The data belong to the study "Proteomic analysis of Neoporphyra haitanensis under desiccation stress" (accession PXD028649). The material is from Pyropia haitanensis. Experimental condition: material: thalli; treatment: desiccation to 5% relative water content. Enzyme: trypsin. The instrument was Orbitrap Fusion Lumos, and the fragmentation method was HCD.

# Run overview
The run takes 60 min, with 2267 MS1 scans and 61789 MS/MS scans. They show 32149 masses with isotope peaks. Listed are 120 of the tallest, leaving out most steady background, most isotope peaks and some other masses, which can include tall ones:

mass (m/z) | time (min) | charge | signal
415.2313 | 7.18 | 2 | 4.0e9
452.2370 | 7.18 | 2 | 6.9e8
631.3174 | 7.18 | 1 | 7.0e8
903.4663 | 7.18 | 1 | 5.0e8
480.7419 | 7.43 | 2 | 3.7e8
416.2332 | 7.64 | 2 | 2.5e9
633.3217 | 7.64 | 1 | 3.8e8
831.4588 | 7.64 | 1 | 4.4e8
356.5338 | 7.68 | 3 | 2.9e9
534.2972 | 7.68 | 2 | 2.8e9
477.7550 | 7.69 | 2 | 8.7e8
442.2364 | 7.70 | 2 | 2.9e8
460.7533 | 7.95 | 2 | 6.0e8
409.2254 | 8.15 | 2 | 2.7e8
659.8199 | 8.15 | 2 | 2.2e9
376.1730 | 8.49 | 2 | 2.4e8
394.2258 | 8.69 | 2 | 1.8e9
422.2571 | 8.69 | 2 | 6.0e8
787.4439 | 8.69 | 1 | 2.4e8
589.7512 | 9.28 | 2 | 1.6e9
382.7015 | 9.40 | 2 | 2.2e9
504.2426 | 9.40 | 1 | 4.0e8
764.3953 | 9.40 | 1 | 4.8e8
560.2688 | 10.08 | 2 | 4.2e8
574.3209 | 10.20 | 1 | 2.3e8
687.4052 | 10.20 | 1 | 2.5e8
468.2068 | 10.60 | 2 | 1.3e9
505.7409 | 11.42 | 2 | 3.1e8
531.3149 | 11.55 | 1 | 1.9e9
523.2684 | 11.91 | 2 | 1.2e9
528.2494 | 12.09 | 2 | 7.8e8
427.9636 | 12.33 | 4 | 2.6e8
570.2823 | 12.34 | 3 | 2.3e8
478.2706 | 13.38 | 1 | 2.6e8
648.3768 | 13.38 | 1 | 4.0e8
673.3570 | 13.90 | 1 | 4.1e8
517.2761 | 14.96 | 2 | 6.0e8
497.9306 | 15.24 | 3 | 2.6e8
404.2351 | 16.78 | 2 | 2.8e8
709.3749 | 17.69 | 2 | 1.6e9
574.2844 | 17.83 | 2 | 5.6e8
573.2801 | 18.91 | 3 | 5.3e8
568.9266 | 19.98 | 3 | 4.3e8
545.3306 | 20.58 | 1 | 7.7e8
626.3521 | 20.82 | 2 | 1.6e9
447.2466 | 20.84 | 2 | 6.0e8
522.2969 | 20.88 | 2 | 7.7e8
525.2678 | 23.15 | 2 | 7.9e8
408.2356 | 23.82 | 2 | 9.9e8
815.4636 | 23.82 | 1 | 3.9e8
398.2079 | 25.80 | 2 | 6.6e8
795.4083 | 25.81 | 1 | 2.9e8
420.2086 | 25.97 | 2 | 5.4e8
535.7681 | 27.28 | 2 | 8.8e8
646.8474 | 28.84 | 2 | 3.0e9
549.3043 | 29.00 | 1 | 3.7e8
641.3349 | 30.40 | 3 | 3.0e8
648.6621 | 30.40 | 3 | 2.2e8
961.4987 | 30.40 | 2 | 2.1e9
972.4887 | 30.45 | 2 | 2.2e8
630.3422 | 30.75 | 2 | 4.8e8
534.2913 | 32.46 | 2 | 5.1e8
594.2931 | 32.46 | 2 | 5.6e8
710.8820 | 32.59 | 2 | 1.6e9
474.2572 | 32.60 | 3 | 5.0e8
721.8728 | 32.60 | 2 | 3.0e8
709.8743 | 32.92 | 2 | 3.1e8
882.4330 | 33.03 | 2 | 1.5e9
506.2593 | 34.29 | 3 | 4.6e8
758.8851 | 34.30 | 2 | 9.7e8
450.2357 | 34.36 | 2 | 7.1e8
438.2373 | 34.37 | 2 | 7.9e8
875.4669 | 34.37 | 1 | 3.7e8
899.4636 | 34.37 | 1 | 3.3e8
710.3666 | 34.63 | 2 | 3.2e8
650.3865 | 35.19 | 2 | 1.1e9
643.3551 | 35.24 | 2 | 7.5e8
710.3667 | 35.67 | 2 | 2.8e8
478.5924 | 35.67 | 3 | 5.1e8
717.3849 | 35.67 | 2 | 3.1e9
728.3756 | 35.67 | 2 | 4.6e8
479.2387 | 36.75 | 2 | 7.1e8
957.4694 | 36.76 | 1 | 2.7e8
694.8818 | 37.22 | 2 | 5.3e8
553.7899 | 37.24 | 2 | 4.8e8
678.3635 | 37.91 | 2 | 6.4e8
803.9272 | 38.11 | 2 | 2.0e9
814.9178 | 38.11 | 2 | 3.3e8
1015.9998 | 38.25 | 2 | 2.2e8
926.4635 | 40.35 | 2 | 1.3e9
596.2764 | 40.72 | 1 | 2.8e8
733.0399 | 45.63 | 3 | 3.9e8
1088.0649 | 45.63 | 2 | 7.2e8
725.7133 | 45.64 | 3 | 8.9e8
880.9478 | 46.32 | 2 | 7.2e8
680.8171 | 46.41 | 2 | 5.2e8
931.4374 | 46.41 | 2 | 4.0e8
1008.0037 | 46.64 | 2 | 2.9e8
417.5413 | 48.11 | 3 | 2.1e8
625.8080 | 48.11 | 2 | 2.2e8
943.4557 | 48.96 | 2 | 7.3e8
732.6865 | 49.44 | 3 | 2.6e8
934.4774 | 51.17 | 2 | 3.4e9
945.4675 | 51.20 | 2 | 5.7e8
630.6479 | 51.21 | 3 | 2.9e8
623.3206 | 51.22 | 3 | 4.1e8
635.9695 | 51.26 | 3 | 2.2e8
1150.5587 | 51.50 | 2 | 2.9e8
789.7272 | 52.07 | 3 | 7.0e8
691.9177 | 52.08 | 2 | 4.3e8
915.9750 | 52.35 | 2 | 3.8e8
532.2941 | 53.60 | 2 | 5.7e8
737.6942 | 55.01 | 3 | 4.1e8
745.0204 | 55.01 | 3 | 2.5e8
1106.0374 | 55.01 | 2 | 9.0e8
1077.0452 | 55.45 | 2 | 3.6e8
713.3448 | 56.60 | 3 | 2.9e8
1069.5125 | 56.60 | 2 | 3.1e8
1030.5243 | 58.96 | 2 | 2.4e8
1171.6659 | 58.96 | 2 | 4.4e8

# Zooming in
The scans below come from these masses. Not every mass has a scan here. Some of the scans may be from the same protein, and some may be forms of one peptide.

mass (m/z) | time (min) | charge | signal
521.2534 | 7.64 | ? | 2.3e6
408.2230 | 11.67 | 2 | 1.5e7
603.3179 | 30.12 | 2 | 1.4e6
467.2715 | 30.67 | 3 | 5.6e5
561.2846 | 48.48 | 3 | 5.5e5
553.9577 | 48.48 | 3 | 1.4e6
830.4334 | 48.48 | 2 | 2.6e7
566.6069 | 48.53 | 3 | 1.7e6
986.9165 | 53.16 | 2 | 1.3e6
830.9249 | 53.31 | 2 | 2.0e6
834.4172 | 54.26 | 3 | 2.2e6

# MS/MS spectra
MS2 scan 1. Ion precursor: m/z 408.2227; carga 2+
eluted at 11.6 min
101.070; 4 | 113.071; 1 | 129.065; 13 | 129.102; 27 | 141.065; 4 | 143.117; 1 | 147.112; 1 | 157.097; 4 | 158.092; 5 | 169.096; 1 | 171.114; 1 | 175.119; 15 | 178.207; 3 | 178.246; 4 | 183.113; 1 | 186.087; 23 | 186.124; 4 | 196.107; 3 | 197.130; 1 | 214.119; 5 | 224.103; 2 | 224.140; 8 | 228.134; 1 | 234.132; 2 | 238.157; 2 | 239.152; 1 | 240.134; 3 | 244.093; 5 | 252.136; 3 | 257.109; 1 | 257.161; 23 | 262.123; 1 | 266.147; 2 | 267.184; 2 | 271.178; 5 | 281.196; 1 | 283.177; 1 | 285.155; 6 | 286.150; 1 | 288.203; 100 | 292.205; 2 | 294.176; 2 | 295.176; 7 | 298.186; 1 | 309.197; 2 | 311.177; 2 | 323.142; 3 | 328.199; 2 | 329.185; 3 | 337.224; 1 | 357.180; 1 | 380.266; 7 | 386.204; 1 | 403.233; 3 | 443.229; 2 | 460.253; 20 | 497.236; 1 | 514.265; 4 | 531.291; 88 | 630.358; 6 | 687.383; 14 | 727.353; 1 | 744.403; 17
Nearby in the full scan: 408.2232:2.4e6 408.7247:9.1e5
Labelled peaks: 175.12 = y1+, 288.20 = y2+, 403.23 = y3+, 460.25 = y4+, 531.29 = y5+, 266.15 = y5++, 630.36 = y6+, 687.38 = y7+, 744.40 = y8+, 129.07 = b2+, 186.09 = b3+, 285.16 = b4+, 271.18 = y2-NH3+, 386.20 = y3-NH3+, 443.23 = y4-NH3+, 514.27 = y5-NH3+, 101.07 = a2+, 158.09 = a3+, 257.16 = a4+, 129.10 = int(GV-CO), 143.12 = int(VA-CO), 157.10 = int(GV), 171.11 = int(VA), 214.12 = int(GGV), 228.13 = int(GVA), 244.09 = int(AGD), 357.18 = int(AGDL)
Possible sequences: {"AGGVAGDLR": 0.99}
From: Uncharacterized protein (I4F81_004686, A0ACC3BW14, Pyropia yezoensis)

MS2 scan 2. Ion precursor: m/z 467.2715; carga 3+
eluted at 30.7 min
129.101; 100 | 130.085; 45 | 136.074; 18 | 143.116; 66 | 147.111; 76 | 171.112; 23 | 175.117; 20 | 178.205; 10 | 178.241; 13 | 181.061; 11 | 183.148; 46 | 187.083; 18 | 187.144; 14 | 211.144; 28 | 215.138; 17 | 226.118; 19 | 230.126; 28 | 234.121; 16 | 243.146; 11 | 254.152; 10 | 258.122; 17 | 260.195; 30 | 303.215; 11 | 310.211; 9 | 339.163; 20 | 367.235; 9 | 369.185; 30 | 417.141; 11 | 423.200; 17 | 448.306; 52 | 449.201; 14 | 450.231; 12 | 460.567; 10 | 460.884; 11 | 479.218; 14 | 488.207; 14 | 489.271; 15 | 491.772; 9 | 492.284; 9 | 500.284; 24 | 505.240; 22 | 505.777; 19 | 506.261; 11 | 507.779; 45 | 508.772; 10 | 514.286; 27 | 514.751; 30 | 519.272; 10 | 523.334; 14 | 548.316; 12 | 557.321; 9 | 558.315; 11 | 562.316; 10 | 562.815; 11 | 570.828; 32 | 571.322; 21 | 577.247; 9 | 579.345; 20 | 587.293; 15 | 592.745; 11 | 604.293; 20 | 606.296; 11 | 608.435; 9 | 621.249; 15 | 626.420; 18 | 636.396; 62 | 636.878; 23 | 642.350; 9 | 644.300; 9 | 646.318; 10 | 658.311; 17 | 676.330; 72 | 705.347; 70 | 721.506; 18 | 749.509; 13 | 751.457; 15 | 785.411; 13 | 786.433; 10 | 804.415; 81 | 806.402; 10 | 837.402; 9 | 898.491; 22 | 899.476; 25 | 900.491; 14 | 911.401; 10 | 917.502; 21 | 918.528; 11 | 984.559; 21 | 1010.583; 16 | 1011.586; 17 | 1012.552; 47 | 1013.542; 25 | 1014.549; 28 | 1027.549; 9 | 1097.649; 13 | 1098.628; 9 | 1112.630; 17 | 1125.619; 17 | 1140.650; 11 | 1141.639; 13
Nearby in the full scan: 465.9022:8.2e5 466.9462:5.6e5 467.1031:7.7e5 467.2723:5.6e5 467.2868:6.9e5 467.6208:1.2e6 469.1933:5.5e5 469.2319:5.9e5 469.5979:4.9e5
Labelled peaks: 147.11 = y1+, 303.22 = y2+, 489.27 = y4+, 604.29 = y5+, 705.35 = y6+, 804.42 = y7+, 917.50 = y8+, 1014.55 = y9+, 507.78 = y9++, 171.11 = b2+, 129.10 = y1-H2O+, 130.09 = y1-NH3+, 367.24 = b4-H2O+, 143.12 = a2+, 310.21 = int(PIV)
Possible sequences: {"GLITPIVTDADRK via the M+1 peak": 0.99}
From: Uncharacterized protein (I4F81_003461, A0ACC3BSN0, Pyropia yezoensis)

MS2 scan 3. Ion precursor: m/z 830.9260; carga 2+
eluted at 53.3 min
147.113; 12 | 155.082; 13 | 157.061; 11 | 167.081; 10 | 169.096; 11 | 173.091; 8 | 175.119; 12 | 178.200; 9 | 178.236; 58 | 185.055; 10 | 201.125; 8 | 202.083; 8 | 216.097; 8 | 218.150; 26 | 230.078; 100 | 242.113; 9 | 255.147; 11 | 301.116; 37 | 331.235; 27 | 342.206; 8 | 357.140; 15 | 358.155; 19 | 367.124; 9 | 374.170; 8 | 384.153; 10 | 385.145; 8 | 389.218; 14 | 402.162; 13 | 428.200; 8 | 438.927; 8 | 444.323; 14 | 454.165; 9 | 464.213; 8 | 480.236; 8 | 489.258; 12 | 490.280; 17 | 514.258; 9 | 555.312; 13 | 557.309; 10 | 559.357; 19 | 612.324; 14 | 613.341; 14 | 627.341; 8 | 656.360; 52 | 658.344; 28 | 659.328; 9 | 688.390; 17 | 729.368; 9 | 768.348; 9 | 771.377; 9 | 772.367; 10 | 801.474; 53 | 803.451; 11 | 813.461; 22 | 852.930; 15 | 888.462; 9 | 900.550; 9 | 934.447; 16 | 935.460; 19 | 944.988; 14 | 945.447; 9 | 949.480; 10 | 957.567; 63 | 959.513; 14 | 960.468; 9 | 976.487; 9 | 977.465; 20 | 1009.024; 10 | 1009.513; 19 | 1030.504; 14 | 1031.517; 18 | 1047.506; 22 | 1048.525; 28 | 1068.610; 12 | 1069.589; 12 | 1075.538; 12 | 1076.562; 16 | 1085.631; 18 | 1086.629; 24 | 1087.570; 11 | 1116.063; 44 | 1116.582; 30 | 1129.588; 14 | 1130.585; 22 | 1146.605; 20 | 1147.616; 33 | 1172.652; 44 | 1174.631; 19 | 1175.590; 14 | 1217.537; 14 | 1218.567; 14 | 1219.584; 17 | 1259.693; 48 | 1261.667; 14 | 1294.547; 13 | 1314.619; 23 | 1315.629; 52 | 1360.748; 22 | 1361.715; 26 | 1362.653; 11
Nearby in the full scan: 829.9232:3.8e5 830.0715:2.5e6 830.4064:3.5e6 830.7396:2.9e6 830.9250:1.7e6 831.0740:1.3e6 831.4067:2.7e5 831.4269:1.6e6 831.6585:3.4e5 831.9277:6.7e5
Labelled peaks: 147.11 = y1+, 218.15 = y2+, 331.24 = y3+, 444.32 = y4+, 688.39 = y6+, 801.47 = y7+, 900.55 = y8+, 957.57 = y9+, 1085.63 = y10+, 1172.65 = y11+, 1259.69 = y12+, 1360.75 = y13+, 230.08 = b2+, 301.12 = b3+, 402.16 = b4+, 1217.54 = b12+, 201.13 = y2-NH3+, 1068.61 = y10-NH3+, 384.15 = b4-H2O+, 202.08 = a2+, 374.17 = a4+, 342.21 = int(VLE)
Possible sequences: {"NN[+0.9840]ATSSQGVLEDILAK": 0.70, "N[+0.9840]NATSSQGVLEDILAK": 0.25}
From: Uncharacterized protein (I4F81_004686, A0ACC3BW14, Pyropia yezoensis)

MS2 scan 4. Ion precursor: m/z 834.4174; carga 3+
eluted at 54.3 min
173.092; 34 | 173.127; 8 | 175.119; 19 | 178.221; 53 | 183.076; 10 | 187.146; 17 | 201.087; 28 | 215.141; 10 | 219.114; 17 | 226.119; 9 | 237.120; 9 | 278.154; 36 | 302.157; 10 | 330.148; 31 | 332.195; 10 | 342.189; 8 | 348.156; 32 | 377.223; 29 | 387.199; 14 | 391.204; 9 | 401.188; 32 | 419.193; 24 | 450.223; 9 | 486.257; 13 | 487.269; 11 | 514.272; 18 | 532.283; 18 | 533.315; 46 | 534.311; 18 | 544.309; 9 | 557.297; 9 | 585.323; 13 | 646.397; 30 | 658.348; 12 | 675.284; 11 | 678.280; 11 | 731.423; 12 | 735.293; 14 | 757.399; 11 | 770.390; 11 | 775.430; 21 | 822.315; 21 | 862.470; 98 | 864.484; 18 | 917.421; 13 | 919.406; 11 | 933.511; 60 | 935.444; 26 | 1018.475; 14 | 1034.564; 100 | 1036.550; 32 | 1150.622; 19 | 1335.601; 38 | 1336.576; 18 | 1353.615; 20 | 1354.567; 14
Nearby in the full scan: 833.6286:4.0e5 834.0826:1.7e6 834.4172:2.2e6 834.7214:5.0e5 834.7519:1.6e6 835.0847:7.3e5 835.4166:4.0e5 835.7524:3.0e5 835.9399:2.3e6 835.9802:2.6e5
Labelled peaks: 278.15 = y2+, 377.22 = y3+, 533.32 = y5+, 646.40 = y6+, 775.43 = y7+, 862.47 = y8+, 933.51 = y9+, 1034.56 = y10+, 201.09 = b2+, 348.16 = b3+, 419.19 = b4+, 532.28 = b5+, 1353.62 = b13+, 183.08 = b2-H2O+, 330.15 = b3-H2O+, 401.19 = b4-H2O+, 514.27 = b5-H2O+, 1335.60 = b13-H2O+, 1336.58 = b13-NH3+, 919.41 = b18-NH3++, 173.09 = a2+, 187.15 = int(IT-CO), 215.14 = int(IT), 219.11 = int(AF), 332.20 = int(FAL)
Possible sequences: {"EAFALFDKDGDGSITASELGVVMK via the M+1 peak": 0.99}
From: Uncharacterized protein (I4F81_004988, A0ACC3BWJ5, Pyropia yezoensis)

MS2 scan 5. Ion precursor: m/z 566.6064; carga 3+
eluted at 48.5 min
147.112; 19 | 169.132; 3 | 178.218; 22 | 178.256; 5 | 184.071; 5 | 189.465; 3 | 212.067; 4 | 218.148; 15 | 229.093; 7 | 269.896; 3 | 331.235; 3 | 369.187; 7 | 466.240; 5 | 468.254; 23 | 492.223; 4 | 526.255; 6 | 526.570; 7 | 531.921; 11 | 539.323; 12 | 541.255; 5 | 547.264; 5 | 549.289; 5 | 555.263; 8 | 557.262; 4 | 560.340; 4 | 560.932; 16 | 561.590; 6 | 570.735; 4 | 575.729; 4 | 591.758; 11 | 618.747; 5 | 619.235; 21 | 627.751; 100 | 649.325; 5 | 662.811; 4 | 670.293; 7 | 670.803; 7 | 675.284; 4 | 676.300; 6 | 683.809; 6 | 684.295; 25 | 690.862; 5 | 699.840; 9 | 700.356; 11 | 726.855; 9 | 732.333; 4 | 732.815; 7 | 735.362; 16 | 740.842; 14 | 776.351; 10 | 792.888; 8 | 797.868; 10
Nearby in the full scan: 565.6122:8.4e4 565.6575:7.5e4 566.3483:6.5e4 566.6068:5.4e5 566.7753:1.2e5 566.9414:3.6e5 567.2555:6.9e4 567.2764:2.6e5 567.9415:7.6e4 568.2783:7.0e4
Labelled peaks: 147.11 = y1+, 218.15 = y2+, 331.24 = y3+, 649.33 = y12++, 699.84 = y13++, 735.36 = y14++, 229.09 = b2+, 726.86 = y14-NH3++, 212.07 = b2-NH3+, 560.93 = precursor-NH3+++
Possible sequences: {"NNATSSQGVLEDILAK plus a calcium ion in place of two protons (+37.947 Da), site not determined": 0.40}
From: Uncharacterized protein (I4F81_004686, A0ACC3BW14, Pyropia yezoensis), if the peptide is right

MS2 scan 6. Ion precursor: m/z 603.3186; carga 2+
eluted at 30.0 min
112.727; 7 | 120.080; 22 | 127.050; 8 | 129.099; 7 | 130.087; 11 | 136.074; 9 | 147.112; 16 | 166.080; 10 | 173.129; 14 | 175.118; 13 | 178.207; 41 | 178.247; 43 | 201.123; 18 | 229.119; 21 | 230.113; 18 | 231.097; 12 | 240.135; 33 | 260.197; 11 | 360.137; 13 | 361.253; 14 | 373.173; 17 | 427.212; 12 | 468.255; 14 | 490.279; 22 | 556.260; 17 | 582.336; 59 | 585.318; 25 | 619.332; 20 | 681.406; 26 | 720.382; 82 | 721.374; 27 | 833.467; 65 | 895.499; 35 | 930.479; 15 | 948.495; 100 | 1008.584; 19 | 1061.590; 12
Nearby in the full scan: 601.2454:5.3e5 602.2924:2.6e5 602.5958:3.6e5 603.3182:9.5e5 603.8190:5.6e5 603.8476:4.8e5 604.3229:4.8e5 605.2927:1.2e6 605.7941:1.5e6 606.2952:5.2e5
Labelled peaks: 147.11 = y1+, 260.20 = y2+, 619.33 = y5+, 720.38 = y6+, 833.47 = y7+, 948.50 = y8+, 1061.59 = y9+, 373.17 = b4+, 130.09 = y1-NH3+, 930.48 = y8-H2O+, 127.05 = b2-H2O+, 240.14 = b3-H2O+, 173.13 = int(SL-CO), 201.12 = int(SL), 229.12 = int(LD), 231.10 = int(TE)
Possible sequences: {"GSLDLTEETIK": 0.99}
From: Uncharacterized protein (I4F81_004988, A0ACC3BWJ5, Pyropia yezoensis)

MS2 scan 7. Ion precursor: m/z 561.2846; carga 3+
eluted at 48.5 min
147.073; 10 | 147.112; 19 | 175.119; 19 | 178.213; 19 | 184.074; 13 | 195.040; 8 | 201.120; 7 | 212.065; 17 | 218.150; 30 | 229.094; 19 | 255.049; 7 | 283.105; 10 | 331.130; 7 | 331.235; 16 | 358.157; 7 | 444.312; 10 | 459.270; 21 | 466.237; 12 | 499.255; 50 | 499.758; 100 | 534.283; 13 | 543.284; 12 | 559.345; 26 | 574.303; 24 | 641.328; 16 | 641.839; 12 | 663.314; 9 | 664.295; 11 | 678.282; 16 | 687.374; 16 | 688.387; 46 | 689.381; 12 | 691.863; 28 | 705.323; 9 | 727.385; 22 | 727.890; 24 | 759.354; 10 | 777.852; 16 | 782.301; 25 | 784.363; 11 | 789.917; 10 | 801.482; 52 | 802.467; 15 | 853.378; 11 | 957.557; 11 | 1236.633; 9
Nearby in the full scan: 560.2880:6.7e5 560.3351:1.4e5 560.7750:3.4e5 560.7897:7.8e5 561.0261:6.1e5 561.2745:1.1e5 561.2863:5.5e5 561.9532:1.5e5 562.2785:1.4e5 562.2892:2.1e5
Labelled peaks: -
Possible sequences: unassigned

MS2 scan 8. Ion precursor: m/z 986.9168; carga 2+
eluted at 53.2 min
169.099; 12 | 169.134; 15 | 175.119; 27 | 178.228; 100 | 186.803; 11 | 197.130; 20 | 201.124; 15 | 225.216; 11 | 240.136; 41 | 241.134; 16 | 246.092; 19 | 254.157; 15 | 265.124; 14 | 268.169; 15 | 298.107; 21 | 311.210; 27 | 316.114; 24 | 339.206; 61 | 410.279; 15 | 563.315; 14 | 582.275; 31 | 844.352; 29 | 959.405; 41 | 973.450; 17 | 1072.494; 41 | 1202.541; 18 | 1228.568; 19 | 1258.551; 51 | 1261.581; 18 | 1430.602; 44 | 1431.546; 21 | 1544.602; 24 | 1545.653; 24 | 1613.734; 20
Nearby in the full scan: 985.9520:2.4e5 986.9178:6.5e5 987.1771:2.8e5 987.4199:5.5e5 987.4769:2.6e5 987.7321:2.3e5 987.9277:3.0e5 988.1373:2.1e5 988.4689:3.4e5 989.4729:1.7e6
Labelled peaks: 175.12 = y1+, 582.28 = y4+, 844.35 = y6+, 959.41 = y7+, 1072.49 = y8+, 1258.55 = y10+, 1430.60 = y12+, 1544.60 = y13+, 316.11 = b3+, 298.11 = b3-H2O+
Possible sequences: {"EADLNGDGEIDFDEFMR": 0.99}
From: Uncharacterized protein (I4F81_004988, A0ACC3BWJ5, Pyropia yezoensis)

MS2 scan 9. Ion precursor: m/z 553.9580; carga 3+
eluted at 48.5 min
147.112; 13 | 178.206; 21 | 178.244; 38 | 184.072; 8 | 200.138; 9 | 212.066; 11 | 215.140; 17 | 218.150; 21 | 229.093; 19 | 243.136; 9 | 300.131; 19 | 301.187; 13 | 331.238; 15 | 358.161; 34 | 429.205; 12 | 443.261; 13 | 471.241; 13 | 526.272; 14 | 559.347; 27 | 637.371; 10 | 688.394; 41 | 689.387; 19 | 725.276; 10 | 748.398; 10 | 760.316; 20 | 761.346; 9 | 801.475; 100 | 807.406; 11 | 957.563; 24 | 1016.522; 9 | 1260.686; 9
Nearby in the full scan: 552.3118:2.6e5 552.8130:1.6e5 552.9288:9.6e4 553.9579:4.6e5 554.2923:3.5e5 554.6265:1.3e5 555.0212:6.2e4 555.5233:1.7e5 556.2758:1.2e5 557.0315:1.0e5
Labelled peaks: 147.11 = y1+, 218.15 = y2+, 331.24 = y3+, 559.35 = y5+, 688.39 = y6+, 801.48 = y7+, 957.56 = y9+, 229.09 = b2+, 300.13 = b3+, 760.32 = b8+, 200.14 = y2-H2O+, 212.07 = b2-NH3+, 215.14 = int(LE-CO), 243.14 = int(LE), 358.16 = int(LED)
Possible sequences: {"NNATSSQGVLEDILAK": 0.99}
From: Uncharacterized protein (I4F81_004686, A0ACC3BW14, Pyropia yezoensis)

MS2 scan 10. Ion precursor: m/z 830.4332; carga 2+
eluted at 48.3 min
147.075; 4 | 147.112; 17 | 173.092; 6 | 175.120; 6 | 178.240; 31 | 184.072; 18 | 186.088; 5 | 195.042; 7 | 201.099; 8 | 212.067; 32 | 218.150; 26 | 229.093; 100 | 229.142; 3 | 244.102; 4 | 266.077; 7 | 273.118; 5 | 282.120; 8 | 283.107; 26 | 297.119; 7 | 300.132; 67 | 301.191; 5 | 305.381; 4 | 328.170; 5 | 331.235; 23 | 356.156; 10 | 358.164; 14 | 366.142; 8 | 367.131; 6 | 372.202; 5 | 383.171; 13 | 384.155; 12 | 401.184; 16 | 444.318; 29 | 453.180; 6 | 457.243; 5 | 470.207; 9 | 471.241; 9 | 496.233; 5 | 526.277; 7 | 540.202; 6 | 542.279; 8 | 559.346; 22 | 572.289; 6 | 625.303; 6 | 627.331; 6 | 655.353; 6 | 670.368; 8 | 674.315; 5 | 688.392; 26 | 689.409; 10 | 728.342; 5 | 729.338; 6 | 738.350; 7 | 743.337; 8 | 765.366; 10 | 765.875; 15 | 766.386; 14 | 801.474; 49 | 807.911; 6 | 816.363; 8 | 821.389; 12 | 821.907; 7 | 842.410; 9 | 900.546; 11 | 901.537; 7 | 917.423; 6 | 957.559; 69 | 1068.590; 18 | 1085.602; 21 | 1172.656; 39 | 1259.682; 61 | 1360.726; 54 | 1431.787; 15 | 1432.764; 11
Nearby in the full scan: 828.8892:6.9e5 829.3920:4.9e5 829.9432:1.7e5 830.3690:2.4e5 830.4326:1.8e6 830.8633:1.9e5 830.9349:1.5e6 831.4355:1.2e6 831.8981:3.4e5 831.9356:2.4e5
The same neutral mass as scan 9, in a different charge state and at about the same time. Shared peaks include that scan's b3+, y1+, y2+, y3+, y5+, y6+, y7+ and y9+.
Labelled peaks: 147.11 = y1+, 218.15 = y2+, 331.24 = y3+, 444.32 = y4+, 559.35 = y5+, 688.39 = y6+, 801.47 = y7+, 900.55 = y8+, 957.56 = y9+, 1085.60 = y10+, 1172.66 = y11+, 1259.68 = y12+, 1360.73 = y13+, 1431.79 = y14+, 229.09 = b2+, 300.13 = b3+, 401.18 = b4+, 670.37 = y6-H2O+, 1068.59 = y10-NH3+, 212.07 = b2-NH3+, 282.12 = b3-H2O+, 283.11 = b3-NH3+, 383.17 = b4-H2O+, 384.16 = b4-NH3+, 470.21 = b5-H2O+, 201.10 = a2+, 821.91 = precursor-NH3++, 173.09 = int(AT), 186.09 = int(NA), 273.12 = int(SQG), 358.16 = int(LED)
Possible sequences: {"NNATSSQGVLEDILAK": 0.99}
From: Uncharacterized protein (I4F81_004686, A0ACC3BW14, Pyropia yezoensis)

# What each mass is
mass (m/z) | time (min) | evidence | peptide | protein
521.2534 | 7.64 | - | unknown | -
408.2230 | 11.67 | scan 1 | AGGVAGDLR | Uncharacterized protein (A0ACC3BW14)
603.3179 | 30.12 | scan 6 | GSLDLTEETIK | Uncharacterized protein (A0ACC3BWJ5)
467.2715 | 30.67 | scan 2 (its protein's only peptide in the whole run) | GLITPIVTDADRK via the M+1 peak | Uncharacterized protein (A0ACC3BSN0) (rests on one peptide)
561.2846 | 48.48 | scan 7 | unknown | -
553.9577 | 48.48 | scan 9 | NNATSSQGVLEDILAK | Uncharacterized protein (A0ACC3BW14)
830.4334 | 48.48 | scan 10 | NNATSSQGVLEDILAK | Uncharacterized protein (A0ACC3BW14)
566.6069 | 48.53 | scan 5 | NNATSSQGVLEDILAK plus a calcium ion in place of two protons (+37.947 Da), site not determined (only a guess) | Uncharacterized protein (A0ACC3BW14), if the peptide is right
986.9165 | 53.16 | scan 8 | EADLNGDGEIDFDEFMR | Uncharacterized protein (A0ACC3BWJ5)
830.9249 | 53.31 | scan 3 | NN[+0.9840]ATSSQGVLEDILAK (site uncertain) | Uncharacterized protein (A0ACC3BW14)
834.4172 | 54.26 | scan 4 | EAFALFDKDGDGSITASELGVVMK via the M+1 peak | Uncharacterized protein (A0ACC3BWJ5)

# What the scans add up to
- Scans 1, 3, 9 and 10: 2 peptides of Uncharacterized protein (I4F81_004686, A0ACC3BW14, Pyropia yezoensis). These scans cover residues 95-103 and 113-128 of its 178 residues. Scan 5 may belong here too.
- Scans 4, 6 and 8: 3 peptides of Uncharacterized protein (I4F81_004988, A0ACC3BWJ5, Pyropia yezoensis). These scans cover residues 4-14, 18-41 and 131-147 of its 150 residues.